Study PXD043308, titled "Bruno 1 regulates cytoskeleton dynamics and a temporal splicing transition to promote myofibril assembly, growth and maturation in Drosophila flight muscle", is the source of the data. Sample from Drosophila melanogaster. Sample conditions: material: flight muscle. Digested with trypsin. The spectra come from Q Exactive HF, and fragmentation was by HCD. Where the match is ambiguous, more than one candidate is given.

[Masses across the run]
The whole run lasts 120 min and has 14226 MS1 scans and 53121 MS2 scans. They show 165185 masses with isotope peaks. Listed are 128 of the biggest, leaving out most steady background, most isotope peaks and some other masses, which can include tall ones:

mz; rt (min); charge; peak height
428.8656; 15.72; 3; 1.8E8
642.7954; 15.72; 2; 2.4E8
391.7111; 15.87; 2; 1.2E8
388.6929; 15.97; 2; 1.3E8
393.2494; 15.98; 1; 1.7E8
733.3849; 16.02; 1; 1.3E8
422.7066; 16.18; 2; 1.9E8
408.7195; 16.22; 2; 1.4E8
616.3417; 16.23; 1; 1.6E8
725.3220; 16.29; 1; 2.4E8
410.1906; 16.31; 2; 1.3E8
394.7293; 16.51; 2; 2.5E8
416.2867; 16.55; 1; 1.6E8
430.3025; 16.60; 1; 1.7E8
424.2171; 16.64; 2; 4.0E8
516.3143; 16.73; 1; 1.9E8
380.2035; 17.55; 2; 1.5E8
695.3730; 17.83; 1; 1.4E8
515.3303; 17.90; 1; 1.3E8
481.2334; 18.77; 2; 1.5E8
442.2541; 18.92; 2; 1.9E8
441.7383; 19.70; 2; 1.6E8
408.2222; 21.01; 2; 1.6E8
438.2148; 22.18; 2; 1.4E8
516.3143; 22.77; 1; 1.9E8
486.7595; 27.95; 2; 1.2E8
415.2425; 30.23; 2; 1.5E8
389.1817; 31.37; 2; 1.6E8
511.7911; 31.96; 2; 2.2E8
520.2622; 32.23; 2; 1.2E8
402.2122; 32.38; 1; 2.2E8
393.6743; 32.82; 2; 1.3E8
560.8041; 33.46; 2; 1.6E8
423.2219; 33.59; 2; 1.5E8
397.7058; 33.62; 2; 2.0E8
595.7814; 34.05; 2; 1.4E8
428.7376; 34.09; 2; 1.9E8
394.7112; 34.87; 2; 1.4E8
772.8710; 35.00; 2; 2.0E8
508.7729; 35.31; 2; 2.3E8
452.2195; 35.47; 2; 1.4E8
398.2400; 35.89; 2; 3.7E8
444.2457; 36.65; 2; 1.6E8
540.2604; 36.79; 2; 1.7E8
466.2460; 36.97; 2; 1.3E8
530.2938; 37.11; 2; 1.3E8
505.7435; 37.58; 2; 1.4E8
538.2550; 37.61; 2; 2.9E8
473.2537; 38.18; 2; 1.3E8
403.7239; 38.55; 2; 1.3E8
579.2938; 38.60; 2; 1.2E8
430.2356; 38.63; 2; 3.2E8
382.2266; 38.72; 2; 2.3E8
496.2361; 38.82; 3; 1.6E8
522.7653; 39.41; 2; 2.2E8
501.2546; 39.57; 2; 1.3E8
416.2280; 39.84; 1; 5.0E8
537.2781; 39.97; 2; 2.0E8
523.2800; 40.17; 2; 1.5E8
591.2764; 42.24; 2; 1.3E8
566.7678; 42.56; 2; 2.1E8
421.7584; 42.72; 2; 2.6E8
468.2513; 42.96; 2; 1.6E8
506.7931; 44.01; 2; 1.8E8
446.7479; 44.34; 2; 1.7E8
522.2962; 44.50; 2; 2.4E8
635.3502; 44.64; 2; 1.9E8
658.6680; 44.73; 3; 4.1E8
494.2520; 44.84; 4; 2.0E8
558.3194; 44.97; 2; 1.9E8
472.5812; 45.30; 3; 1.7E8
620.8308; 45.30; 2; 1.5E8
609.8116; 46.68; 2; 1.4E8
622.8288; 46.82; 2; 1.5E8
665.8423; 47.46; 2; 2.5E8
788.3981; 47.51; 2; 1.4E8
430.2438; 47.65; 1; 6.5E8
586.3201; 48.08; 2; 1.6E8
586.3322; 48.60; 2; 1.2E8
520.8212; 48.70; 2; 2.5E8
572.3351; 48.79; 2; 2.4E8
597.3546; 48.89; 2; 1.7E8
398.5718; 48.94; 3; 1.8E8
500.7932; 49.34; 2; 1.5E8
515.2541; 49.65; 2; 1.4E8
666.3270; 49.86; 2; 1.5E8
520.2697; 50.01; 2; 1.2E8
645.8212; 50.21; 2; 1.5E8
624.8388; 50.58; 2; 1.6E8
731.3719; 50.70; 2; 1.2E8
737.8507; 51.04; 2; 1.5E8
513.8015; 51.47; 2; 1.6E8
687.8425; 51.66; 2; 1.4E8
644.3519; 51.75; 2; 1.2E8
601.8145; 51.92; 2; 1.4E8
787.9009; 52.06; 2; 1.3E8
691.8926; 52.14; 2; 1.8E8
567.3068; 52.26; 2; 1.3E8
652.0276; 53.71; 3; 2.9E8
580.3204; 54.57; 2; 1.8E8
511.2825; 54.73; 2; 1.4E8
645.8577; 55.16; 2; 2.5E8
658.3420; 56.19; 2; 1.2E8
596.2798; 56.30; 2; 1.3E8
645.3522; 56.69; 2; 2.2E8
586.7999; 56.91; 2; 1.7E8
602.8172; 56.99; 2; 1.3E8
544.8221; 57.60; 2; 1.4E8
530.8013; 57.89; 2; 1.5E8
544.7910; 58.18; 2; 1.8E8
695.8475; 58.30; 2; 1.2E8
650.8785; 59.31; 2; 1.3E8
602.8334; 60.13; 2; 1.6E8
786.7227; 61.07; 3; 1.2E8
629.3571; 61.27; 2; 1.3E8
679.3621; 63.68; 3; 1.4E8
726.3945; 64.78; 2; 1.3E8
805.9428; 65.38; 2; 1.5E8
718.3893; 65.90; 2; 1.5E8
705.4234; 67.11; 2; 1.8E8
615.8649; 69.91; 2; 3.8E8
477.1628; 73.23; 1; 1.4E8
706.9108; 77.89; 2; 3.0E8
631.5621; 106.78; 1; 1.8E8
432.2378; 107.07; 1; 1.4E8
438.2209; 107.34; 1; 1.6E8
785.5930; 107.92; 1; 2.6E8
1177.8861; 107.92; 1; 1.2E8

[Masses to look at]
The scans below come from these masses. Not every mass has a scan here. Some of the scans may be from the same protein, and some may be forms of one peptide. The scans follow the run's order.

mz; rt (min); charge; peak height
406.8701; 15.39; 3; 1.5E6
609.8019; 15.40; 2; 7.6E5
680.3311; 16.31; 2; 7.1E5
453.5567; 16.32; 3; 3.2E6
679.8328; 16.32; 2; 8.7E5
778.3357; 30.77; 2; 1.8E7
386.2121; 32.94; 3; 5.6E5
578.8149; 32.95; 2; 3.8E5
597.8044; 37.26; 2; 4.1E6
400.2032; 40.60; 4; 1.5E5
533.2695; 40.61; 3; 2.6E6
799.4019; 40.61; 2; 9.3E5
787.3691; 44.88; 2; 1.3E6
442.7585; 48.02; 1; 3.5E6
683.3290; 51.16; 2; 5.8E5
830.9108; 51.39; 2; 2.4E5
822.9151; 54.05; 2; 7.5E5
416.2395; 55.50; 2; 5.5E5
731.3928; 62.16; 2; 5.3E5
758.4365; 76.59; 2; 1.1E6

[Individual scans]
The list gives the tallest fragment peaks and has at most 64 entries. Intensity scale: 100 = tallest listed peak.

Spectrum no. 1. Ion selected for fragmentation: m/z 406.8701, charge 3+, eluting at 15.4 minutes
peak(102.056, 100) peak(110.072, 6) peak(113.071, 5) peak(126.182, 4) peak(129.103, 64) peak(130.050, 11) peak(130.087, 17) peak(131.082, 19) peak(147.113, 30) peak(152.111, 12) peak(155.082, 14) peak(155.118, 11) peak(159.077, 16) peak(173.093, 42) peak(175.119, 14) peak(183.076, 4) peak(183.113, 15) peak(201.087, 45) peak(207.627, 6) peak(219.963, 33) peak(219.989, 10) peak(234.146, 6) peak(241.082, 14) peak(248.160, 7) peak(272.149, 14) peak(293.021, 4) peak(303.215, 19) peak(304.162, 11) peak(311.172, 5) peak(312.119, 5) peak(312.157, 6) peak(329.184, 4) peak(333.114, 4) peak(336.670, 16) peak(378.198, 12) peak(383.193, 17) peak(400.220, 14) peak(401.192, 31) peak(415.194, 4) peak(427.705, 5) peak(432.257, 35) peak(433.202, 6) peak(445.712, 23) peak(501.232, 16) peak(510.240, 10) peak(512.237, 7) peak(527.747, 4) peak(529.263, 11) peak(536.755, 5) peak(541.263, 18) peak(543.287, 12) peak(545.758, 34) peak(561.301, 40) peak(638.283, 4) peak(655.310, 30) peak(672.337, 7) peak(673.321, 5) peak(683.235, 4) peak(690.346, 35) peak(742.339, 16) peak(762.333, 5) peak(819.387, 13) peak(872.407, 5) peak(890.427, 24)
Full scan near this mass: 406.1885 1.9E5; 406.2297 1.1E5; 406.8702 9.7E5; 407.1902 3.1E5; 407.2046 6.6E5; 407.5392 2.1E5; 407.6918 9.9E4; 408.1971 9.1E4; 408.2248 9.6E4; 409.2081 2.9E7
Plausible peptides: {"KAEAEEEERK": 0.99}
Peak identities:
immonium E: 102.056
y1-18: 129.103
y1-17: 130.087
y1: 147.113
y2(2+): 152.111
internal AE-28: 173.093
internal AE-18: 183.076
b2-17: 183.113
internal AE: 201.087
y3-18(2+): 207.627
y4-18(2+): 272.149
y2: 303.215
b3-18: 311.172
b3-17: 312.157
b3: 329.184
y5-18(2+): 336.670
b4-17: 383.193
b4: 400.220
p-17(3+): 401.192
internal EER: 415.194
y3: 432.257
y7(2+): 445.712
y8-18(2+): 501.232
y8(2+): 510.240
b5-17: 512.237
b9-18(2+): 527.747
b5: 529.263
b9(2+): 536.755
y4-18: 543.287
y9(2+): 545.758
y4: 561.301
y5-18: 672.337
y5-17: 673.321
y5: 690.346
y6: 819.387
y7-18: 872.407
y7: 890.427

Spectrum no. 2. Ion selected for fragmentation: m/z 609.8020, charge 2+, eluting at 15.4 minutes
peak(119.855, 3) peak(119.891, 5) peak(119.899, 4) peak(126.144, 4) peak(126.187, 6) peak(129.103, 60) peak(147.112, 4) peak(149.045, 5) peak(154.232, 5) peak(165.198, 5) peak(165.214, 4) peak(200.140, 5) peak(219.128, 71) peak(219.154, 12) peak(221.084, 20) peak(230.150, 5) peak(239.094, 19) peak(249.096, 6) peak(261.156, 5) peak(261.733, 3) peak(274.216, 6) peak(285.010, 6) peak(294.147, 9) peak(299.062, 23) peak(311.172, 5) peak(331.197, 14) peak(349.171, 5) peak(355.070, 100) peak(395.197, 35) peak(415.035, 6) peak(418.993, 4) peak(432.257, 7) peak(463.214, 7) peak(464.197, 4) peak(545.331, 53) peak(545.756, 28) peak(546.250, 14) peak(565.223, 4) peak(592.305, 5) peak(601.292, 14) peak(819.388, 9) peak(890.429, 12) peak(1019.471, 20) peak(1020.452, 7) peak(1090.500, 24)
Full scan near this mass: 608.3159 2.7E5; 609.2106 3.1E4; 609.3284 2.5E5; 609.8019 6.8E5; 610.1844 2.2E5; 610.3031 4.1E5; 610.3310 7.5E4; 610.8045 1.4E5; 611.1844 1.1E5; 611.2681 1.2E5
Same neutral mass as scan 1, at another charge and at about the same time. Shared peaks include scan 1's y1, y3, y6, y7 and y9(2+).
Plausible peptides: {"KAEAEEEERK": 0.99}
Peak identities:
y1-18: 129.103
y1: 147.112
b2: 200.140
b3-18: 311.172
y3: 432.257
y9(2+): 545.756
p-17(2+): 601.292
y6: 819.388
y7: 890.429
y8: 1019.471
y9: 1090.500

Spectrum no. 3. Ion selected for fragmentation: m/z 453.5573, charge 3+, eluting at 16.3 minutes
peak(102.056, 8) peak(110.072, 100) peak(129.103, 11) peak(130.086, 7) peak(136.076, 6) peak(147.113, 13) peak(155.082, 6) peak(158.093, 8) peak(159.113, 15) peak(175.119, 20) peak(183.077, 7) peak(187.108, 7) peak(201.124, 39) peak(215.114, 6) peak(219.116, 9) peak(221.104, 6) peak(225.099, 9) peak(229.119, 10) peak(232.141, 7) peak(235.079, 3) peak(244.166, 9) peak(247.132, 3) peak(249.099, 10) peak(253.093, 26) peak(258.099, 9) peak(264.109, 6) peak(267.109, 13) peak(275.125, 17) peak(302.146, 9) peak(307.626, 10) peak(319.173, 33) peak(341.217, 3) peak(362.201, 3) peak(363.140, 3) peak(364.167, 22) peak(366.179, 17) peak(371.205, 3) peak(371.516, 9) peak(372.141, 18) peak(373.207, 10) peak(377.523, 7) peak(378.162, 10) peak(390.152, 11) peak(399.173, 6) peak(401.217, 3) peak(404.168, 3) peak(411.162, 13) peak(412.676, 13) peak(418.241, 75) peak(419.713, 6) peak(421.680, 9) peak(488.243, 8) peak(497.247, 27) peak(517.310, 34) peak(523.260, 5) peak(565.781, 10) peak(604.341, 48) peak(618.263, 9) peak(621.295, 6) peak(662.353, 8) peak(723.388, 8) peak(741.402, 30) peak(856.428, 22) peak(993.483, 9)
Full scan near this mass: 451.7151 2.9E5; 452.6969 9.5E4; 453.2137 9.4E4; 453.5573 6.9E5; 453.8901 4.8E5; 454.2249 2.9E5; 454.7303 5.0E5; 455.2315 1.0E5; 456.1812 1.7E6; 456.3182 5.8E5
Plausible peptides: {"VEHHDHSVVSGR": 0.99}
Peak identities:
immonium E: 102.056
immonium H: 110.072
y1-17: 158.093
internal SV-28: 159.113
y1: 175.119
internal SV: 187.108
a2: 201.124
y2-17: 215.114
internal HS: 225.099
b2: 229.119
y2: 232.141
internal HH-28: 247.132
internal EH-18: 249.099
internal HD: 253.093
internal EH: 267.109
internal HH: 275.125
y3-17: 302.146
y3: 319.173
y7-18(2+): 362.201
b3: 366.179
y7(2+): 371.205
internal SVVS: 373.207
y10(3+): 377.523
b6(2+): 378.162
internal HHD: 390.152
y4-17: 401.217
internal EHH: 404.168
b7-18(2+): 412.676
y4: 418.241
y8-18(2+): 419.713
b7(2+): 421.680
y9-18(2+): 488.243
y9(2+): 497.247
y5: 517.310
y10(2+): 565.781
y6: 604.341
b5: 618.263
y11-18(2+): 621.295
y7-18: 723.388
y7: 741.402
y8: 856.428
y9: 993.483

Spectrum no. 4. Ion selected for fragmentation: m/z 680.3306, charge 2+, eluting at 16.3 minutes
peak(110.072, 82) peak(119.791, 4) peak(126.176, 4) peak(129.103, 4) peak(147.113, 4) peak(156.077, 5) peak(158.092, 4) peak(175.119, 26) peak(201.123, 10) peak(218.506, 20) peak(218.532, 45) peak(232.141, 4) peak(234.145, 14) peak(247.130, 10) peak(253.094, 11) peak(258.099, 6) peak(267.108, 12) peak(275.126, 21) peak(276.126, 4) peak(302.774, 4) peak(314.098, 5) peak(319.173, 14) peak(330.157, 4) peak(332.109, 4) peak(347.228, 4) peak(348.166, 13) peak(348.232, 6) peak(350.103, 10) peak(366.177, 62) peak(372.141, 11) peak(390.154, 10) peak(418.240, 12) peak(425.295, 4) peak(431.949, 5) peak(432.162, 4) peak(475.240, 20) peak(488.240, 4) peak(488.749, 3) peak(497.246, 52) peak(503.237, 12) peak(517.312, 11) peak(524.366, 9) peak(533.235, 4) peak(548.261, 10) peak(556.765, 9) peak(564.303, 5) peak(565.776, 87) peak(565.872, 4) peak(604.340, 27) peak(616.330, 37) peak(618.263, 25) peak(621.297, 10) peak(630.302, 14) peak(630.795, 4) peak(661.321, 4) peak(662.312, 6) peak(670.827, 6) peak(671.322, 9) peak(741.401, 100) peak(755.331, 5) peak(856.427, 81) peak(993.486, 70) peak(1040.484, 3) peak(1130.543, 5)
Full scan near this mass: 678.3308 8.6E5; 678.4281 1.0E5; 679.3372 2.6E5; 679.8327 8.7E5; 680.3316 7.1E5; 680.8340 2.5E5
Plausible peptides: {"VEHHDHSVVSGR at M+1": 0.99}
Peak identities:
immonium H: 110.072
y1-17: 158.092
y1: 175.119
a2: 201.123
y2: 232.141
internal HH-28: 247.130
internal HD: 253.094
internal EH: 267.108
internal HH: 275.126
y3: 319.173
b3-18: 348.166
b3: 366.177
internal HHD: 390.154
y4: 418.240
a4: 475.240
y9-18(2+): 488.240
y9(2+): 497.246
b4: 503.237
y5: 517.312
y10-18(2+): 556.765
y10(2+): 565.776
y6: 604.340
b5: 618.263
y11-18(2+): 621.297
y11(2+): 630.302
p-18(2+): 670.827
p-17(2+): 671.322
y7: 741.401
b6: 755.331
y8: 856.427
y9: 993.486
b9: 1040.484
y10: 1130.543

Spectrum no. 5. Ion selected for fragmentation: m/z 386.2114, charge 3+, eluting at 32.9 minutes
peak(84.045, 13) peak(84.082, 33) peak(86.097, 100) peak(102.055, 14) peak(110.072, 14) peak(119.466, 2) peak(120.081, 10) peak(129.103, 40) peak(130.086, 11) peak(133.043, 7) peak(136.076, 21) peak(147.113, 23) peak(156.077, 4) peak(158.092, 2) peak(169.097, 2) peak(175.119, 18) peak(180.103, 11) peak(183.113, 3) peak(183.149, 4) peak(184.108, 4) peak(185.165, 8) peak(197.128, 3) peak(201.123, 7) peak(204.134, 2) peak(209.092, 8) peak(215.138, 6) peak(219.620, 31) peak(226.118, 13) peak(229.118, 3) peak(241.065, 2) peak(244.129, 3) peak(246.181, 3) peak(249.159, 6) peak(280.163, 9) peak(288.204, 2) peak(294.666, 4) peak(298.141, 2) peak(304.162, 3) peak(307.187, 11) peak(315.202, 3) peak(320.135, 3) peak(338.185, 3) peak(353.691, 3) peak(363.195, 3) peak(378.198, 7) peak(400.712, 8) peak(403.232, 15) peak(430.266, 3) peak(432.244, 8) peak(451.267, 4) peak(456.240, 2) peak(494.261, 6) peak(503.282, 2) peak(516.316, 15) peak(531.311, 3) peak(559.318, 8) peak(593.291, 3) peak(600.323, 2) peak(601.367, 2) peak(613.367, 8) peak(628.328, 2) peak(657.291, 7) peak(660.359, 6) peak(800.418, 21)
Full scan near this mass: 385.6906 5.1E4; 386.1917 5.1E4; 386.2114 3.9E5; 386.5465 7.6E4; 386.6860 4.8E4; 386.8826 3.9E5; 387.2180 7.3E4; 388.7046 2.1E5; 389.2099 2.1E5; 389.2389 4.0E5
Plausible peptides: {"IDKPEANIEK": 0.90}
Peak identities:
immonium E-18: 84.045
immonium K-17: 84.082
immonium L/I: 86.097
immonium E: 102.055
y1-18: 129.103
y1-17: 130.086
y1: 147.113
a2: 201.123
b2: 229.118
internal PEA: 298.141
y7(2+): 400.712
y4: 503.282
y7: 800.418

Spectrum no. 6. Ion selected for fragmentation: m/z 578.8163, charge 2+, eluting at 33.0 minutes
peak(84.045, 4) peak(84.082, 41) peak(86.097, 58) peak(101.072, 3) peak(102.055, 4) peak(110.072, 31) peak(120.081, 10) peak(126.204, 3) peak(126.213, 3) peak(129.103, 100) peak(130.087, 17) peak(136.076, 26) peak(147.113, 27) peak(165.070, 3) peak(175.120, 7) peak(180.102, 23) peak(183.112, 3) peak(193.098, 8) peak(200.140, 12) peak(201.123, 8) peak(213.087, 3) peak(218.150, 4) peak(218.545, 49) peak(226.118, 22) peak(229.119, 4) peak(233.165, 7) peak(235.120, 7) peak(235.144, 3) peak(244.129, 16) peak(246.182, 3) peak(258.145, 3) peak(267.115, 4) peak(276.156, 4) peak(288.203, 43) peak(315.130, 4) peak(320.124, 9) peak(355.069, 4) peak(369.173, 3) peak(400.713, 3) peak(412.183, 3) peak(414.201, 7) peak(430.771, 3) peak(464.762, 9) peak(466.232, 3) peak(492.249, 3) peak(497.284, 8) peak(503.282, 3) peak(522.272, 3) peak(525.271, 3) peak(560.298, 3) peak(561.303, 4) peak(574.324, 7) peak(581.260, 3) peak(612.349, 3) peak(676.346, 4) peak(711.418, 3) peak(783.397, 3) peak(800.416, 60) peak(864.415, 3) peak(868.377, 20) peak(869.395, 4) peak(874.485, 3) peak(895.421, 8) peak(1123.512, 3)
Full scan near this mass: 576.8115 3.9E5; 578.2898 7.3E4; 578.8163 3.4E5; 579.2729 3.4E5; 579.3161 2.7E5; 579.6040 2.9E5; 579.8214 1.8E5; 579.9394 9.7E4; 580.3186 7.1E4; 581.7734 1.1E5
The same neutral mass as scan 5, at another charge and at about the same time. Shared peaks include scan 5's b2, y1, y4, y7 and y7(2+).
Plausible peptides: {"IDKPEANIEK": 0.99}
Peak identities:
immonium E-18: 84.045
immonium K-17: 84.082
immonium L/I: 86.097
immonium E: 102.055
y1-18: 129.103
y1-17: 130.087
y1: 147.113
a2: 201.123
b2: 229.119
y2-18: 258.145
y2: 276.156
internal EAN: 315.130
y7(2+): 400.713
internal PEAN: 412.183
y8(2+): 464.762
y4: 503.282
y9(2+): 522.272
internal PEANI: 525.271
y5: 574.324
y7-17: 783.397
y7: 800.416

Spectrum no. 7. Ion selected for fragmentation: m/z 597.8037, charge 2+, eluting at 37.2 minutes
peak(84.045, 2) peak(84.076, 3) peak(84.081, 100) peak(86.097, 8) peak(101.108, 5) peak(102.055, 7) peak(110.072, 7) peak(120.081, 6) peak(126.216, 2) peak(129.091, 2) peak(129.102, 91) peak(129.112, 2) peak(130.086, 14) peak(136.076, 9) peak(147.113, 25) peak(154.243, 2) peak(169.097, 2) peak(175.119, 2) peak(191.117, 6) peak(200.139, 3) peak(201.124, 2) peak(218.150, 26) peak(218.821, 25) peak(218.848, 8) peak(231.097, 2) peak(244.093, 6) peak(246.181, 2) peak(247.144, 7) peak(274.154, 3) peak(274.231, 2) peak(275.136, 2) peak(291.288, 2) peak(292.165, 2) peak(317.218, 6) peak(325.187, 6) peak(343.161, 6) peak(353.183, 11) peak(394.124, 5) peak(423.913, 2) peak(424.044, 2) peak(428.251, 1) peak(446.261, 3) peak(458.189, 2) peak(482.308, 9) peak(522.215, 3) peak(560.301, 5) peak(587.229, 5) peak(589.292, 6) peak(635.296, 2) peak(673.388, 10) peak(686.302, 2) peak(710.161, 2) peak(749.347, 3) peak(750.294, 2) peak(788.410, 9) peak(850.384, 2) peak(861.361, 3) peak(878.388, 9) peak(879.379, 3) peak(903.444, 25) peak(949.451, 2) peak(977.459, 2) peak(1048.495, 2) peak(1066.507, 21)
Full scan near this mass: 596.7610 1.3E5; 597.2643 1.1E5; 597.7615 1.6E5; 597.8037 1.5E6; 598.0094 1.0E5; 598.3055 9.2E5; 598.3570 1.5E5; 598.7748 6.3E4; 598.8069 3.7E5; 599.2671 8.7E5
Plausible peptides: {"KYDDLNEVAK": 0.99}
Peak identities:
immonium E-18: 84.045
immonium K-17: 84.081
immonium L/I: 86.097
a1: 101.108
immonium E: 102.055
y1-18: 129.102
y1-17: 130.086
immonium Y: 136.076
y1: 147.113
y2-18: 200.139
y2-17: 201.124
y2: 218.150
b2-18: 274.154
b2-17: 275.136
b2: 292.165
y3: 317.218
internal DLN: 343.161
internal YDD: 394.124
y4-18: 428.251
y4: 446.261
internal DDLN: 458.189
b4: 522.215
y5: 560.301
p-17(2+): 589.292
b5: 635.296
y6: 673.388
b6: 749.347
y7: 788.410
b7-17: 861.361
b7: 878.388
y8: 903.444
b8: 977.459
b9: 1048.495
y9: 1066.507

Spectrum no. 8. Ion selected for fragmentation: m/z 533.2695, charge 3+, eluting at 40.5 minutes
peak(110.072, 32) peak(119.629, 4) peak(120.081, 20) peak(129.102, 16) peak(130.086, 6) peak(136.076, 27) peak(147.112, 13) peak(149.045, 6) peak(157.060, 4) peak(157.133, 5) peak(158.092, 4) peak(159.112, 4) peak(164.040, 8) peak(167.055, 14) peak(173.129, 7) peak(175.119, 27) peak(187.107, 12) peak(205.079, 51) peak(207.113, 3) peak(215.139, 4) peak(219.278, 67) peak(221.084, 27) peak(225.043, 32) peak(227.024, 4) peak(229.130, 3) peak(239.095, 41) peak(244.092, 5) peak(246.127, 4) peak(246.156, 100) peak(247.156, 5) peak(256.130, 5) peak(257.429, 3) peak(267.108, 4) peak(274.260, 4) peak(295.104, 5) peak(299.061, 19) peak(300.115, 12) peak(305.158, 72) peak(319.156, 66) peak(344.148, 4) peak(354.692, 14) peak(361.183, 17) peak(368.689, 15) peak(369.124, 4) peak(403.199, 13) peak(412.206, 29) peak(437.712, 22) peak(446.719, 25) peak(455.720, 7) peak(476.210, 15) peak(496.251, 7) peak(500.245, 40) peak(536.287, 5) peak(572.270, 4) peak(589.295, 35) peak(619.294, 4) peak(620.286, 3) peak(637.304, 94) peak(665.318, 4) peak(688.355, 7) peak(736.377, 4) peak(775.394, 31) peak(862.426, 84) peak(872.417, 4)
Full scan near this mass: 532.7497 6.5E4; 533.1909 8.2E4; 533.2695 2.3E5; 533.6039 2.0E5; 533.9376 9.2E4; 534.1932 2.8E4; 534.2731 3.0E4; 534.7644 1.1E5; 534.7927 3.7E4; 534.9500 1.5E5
Plausible peptides: {"VREDHVSSVLDDAR": 0.99}
Peak identities:
immonium H: 110.072
b2-17(2+): 120.081
y1-17: 158.092
internal VS-28: 159.112
y1: 175.119
internal VS: 187.107
y2-17: 229.130
y2: 246.156
b5(2+): 319.156
internal LDD: 344.148
y3: 361.183
b6(2+): 368.689
b7-18(2+): 403.199
b7(2+): 412.206
b8-18(2+): 446.719
b8(2+): 455.720
y4: 476.210
b9-18(2+): 496.251
b4: 500.245
y5-17: 572.270
y5: 589.295
b5-18: 619.294
b5: 637.304
b6: 736.377
y7: 775.394
y8: 862.426

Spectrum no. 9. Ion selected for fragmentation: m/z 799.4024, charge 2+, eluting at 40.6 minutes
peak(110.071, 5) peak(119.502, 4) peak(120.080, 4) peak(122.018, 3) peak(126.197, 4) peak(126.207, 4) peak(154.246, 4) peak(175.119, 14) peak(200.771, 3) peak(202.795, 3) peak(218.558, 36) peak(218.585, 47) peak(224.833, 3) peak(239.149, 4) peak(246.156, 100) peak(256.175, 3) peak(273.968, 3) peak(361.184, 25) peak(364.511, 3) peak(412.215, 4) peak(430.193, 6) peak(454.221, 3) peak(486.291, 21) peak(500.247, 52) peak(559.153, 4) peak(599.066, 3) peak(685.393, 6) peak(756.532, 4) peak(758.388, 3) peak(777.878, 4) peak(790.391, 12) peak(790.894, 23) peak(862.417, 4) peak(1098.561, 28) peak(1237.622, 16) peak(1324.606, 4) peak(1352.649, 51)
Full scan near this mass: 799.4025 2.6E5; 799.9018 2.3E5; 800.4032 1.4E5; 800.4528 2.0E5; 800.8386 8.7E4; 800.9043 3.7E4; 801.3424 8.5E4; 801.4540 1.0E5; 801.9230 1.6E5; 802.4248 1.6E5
Same neutral mass as scan 8, in a different charge state and at about the same time. The peaks in common include that scan's b4, y1, y2, y3 and y8.
Plausible peptides: {"VREDHVSSVLDDAR": 0.90}
Peak identities:
immonium H: 110.071
y1: 175.119
b2-17: 239.149
y2: 246.156
b2: 256.175
y3: 361.184
b4: 500.247
p-18(2+): 790.391
p-17(2+): 790.894
y8: 862.417
y10: 1098.561
b11: 1237.622
y12-18: 1324.606
b12: 1352.649

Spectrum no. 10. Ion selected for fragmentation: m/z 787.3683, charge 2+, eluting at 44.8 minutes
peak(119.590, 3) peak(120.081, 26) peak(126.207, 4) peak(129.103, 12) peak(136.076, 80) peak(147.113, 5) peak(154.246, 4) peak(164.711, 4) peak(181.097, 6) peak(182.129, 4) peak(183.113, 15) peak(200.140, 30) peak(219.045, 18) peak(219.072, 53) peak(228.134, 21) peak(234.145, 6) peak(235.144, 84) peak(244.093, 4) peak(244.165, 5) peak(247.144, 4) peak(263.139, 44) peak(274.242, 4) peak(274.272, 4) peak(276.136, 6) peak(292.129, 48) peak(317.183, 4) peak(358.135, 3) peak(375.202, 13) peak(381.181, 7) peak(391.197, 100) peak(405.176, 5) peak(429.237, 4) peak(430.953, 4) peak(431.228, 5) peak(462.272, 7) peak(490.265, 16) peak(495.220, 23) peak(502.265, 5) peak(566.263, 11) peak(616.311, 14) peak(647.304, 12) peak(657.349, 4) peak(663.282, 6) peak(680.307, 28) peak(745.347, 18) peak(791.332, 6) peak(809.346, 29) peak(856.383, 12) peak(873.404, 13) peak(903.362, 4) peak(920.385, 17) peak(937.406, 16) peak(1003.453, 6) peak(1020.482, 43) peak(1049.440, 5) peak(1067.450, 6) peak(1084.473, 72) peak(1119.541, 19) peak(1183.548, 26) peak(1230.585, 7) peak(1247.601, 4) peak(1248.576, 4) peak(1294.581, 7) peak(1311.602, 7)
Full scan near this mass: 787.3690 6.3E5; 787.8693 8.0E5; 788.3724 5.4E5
Plausible peptides: {"VYQVFQENANM[+15.9949]SK": 0.99}
Peak identities:
immonium F: 120.081
y1-18: 129.103
immonium Y: 136.076
y1: 147.113
internal QV-28: 200.140
internal QV: 228.134
y2: 234.145
a2: 235.144
internal EN: 244.093
internal VF: 247.144
b2: 263.139
internal FQ: 276.136
internal YQ: 292.129
y3-64: 317.183
internal QVF: 375.202
y3: 381.181
b3: 391.197
y7(2+): 405.176
y4-64: 431.228
a4: 462.272
b4: 490.265
y4: 495.220
y5-64: 502.265
y5: 566.263
y11-18(2+): 647.304
y6-17: 663.282
y6: 680.307
y7-64: 745.347
y7-18: 791.332
y7: 809.346
y8-64: 873.404
y8-17: 920.385
y8: 937.406
y9-17: 1067.450
y9: 1084.473
y10-64: 1119.541
y10: 1183.548
y11-64: 1247.601
y11-17: 1294.581
y11: 1311.602

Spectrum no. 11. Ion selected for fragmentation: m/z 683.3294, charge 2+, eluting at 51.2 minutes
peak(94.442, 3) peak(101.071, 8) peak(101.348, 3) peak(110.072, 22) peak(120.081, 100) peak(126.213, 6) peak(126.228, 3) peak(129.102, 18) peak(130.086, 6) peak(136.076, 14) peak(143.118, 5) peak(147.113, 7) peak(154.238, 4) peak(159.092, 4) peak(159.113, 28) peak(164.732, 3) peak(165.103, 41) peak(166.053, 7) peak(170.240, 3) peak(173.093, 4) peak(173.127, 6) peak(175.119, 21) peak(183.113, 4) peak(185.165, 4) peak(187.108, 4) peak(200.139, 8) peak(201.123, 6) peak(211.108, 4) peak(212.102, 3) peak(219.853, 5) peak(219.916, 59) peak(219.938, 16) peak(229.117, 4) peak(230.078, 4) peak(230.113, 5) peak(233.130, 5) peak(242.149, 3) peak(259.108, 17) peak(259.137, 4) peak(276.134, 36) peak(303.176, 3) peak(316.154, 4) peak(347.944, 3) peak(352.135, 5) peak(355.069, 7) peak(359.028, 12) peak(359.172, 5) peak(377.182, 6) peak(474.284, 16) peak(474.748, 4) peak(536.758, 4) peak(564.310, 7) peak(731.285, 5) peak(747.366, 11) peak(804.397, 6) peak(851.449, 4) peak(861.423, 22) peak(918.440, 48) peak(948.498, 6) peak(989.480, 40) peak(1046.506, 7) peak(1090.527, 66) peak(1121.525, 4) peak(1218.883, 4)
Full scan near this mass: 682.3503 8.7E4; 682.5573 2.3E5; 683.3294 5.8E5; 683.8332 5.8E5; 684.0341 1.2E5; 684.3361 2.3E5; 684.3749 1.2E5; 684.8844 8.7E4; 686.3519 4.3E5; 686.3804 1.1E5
Plausible peptides: {"FQTAGGGASDIWR": 0.99}
Peak identities:
immonium Q: 101.071
immonium F: 120.081
immonium W: 159.092
internal TA: 173.093
y1: 175.119
internal DI-28: 201.123
internal QT-18: 212.102
internal DI: 229.117
internal QT: 230.113
b2-17: 259.108
b2: 276.134
b3-18: 359.172
b3: 377.182
y3: 474.284
y11-18(2+): 536.758
y7: 804.397
y8: 861.423
y9: 918.440
y10: 989.480
y11: 1090.527

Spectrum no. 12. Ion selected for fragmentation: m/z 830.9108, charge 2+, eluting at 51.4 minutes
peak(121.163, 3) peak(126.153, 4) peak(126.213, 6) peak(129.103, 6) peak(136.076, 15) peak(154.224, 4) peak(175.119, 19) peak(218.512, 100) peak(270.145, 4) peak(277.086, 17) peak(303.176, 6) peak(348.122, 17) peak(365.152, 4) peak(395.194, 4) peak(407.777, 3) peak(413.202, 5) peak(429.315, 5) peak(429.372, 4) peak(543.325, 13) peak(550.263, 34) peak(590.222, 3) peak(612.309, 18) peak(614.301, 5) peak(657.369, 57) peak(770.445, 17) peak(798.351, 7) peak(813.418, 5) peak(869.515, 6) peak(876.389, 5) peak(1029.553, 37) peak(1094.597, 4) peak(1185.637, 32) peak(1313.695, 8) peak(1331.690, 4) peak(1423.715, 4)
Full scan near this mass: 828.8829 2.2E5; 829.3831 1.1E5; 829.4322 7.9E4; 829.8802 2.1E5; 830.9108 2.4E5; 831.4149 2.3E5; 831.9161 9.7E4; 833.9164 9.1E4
Plausible peptides: {"M[+15.9949]EAQGVC[+57.0215]VIPNASIR": 0.99}
Peak identities:
y1: 175.119
b2: 277.086
b3: 348.122
y6: 657.369
y7: 770.445
y8: 869.515
y9: 1029.553
y11: 1185.637
y12: 1313.695

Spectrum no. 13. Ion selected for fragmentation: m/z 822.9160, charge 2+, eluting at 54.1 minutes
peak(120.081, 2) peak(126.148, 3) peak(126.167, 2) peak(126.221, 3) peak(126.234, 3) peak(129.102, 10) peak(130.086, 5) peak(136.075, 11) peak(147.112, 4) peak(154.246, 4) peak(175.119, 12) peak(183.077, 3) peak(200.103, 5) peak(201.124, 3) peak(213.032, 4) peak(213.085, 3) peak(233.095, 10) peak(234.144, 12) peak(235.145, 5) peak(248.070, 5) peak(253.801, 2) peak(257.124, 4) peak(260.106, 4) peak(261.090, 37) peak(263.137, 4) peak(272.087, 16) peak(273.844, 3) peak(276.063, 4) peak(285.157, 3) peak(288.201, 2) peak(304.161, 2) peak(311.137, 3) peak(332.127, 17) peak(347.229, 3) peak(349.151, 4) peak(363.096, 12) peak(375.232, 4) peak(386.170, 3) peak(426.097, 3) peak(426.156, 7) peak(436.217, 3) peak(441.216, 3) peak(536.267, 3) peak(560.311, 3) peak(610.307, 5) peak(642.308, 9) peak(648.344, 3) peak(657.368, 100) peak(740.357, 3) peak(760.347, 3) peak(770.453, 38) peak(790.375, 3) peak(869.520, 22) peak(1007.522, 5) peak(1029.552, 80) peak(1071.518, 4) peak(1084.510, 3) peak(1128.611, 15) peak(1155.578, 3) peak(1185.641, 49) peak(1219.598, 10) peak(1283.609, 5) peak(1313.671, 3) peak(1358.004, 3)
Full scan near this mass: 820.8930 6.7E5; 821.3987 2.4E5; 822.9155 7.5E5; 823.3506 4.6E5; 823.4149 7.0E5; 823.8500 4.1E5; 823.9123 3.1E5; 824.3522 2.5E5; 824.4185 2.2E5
Relative to scan 12, the neutral mass is about 15.99 Da lighter. Recurring here: scan 12's y1, y6, y7, y8, y9 and y11. Moved by the same mass: that scan's b2 to 261.090, b3 to 332.127.
Plausible peptides: {"MEAQGVC[+57.0215]VIPNASIR": 0.99}
Peak identities:
y1: 175.119
internal AQ: 200.103
internal SI: 201.124
a2: 233.095
internal AQG: 257.124
internal VC[+57.0215]: 260.106
b2: 261.090
internal QGV: 285.157
y2: 288.201
b3: 332.127
y3: 375.232
y5: 560.311
y12-18(2+): 648.344
y6: 657.368
y7: 770.453
y8: 869.520
y9: 1029.552
y10: 1128.611
y11: 1185.641

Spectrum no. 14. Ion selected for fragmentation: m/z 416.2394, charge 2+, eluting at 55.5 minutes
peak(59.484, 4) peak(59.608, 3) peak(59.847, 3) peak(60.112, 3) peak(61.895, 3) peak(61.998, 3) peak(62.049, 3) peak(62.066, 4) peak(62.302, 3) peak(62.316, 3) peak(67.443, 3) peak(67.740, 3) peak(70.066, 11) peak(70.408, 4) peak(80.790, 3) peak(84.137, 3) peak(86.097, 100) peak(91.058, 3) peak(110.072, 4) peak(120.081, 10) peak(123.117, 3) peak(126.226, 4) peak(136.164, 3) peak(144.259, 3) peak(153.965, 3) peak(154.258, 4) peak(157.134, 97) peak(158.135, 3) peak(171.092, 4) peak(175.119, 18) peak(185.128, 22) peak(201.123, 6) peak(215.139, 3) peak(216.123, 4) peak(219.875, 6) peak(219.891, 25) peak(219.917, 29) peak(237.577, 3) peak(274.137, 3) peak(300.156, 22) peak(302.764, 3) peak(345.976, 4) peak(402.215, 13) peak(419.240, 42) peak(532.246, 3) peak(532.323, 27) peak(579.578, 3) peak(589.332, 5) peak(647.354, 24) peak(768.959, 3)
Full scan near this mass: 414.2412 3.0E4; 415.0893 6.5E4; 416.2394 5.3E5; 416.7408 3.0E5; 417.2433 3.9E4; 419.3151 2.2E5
Plausible peptides: {"ALDIPFR": 0.90}
Peak identities:
immonium P: 70.066
immonium L/I: 86.097
immonium F: 120.081
a2: 157.134
a2 iso1: 158.135
y1: 175.119
b2: 185.128
b3: 300.156
y3-17: 402.215
y3: 419.240
y4: 532.323
y5: 647.354

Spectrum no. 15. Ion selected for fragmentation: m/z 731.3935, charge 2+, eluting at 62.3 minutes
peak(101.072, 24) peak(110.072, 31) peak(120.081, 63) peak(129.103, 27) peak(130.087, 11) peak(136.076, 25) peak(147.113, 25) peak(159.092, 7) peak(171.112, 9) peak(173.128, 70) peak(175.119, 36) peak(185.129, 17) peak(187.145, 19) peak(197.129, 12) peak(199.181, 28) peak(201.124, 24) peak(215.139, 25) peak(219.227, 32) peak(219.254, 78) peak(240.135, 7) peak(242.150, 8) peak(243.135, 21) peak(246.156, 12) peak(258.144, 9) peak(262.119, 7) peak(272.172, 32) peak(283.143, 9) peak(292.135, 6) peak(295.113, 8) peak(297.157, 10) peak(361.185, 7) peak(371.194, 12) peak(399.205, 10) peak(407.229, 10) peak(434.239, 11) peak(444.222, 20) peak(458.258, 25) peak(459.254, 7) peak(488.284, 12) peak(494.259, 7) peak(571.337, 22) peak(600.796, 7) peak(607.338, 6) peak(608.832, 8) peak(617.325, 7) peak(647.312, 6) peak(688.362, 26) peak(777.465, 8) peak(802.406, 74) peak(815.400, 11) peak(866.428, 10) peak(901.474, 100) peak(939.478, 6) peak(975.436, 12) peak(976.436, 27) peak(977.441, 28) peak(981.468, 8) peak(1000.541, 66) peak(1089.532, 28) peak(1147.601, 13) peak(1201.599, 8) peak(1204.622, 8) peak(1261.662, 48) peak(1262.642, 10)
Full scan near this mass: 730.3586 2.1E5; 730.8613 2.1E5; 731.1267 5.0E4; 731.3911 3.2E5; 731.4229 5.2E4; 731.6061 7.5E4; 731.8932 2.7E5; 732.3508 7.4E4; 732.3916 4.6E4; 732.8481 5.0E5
Plausible peptides: {"SLGGFVVNAELEAR": 0.90}
Peak identities:
immonium F: 120.081
internal LG: 171.112
a2: 173.128
y1: 175.119
b2: 201.124
internal EL-28: 215.139
b3-18: 240.135
internal EL: 243.135
y2: 246.156
b3: 258.144
internal GGF: 262.119
b4-18: 297.157
internal GGFV: 361.185
b5-18: 444.222
y4: 488.284
y5: 617.325
y6: 688.362
y7: 802.406
y8: 901.474
y9: 1000.541
y10: 1147.601
y11: 1204.622
y12: 1261.662

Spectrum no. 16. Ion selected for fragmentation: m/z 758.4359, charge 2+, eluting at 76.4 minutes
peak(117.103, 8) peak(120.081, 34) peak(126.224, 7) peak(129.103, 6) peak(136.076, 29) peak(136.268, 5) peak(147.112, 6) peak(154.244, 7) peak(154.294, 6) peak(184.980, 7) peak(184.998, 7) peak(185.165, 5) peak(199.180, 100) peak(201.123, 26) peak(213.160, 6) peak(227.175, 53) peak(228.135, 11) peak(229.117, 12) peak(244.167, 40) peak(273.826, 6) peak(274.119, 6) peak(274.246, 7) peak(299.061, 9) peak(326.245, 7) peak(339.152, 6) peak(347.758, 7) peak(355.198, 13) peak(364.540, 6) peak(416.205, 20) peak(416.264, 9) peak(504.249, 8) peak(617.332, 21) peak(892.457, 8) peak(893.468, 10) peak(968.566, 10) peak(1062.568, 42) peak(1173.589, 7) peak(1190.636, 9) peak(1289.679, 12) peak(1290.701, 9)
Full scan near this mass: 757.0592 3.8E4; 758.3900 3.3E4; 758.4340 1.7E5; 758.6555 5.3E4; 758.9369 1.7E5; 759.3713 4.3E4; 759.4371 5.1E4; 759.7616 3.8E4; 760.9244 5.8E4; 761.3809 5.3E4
Plausible peptides: {"LIVQGLFQIMEPK": 0.99}
Peak identities:
immonium F: 120.081
y1-18: 129.103
y1: 147.112
internal IV-28: 185.165
a2: 199.180
internal IV: 213.160
b2: 227.175
internal VQ: 228.135
y2: 244.167
b3: 326.245
y3-18: 355.198
y4: 504.249
y5: 617.332
y7: 892.457
y9: 1062.568
y10-17: 1173.589
y10: 1190.636
y11: 1289.679

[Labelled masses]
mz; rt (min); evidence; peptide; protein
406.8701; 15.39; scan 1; KAEAEEEERK; AIF
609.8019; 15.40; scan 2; KAEAEEEERK; AIF
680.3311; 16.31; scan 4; VEHHDHSVVSGR at M+1; AIF
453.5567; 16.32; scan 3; VEHHDHSVVSGR; AIF
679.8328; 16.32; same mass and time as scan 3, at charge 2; VEHHDHSVVSGR; AIF
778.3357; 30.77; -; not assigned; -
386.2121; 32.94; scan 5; IDKPEANIEK; mIF2
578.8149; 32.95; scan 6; IDKPEANIEK; mIF2
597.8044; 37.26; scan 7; KYDDLNEVAK; AIF
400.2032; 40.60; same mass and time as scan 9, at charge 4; VREDHVSSVLDDAR; Vha26
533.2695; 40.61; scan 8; VREDHVSSVLDDAR; Vha26
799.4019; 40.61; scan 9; VREDHVSSVLDDAR; Vha26
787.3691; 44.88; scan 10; VYQVFQENANM[+15.9949]SK; AIF
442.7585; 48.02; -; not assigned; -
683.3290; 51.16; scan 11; FQTAGGGASDIWR; mIF2
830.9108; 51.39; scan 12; M[+15.9949]EAQGVC[+57.0215]VIPNASIR; AIF
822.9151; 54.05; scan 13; MEAQGVC[+57.0215]VIPNASIR; AIF
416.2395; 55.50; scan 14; ALDIPFR; Slimp
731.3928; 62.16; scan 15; SLGGFVVNAELEAR; AIF
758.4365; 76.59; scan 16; LIVQGLFQIMEPK; Vha26

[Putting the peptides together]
- Scans 1, 2, 3, 4, 7, 10, 12, 13 and 15: 6 peptides of Putative apoptosis-inducing factor 1, mitochondrial (AIF, Q9VQ79). These scans cover residues 225-234, 456-468, 482-496, 543-556, 578-589 and 724-733 of its 739 residues.
- Scans 5, 6 and 11: 2 peptides of FI21480p1 (mIF2, Q9VAV2). These scans cover residues 62-74 and 272-281 of its 696 residues.
- Scans 8, 9 and 16: 2 peptides of V-type proton ATPase subunit E (Vha26, P54611). These scans cover residues 86-99 and 119-131 of its 226 residues.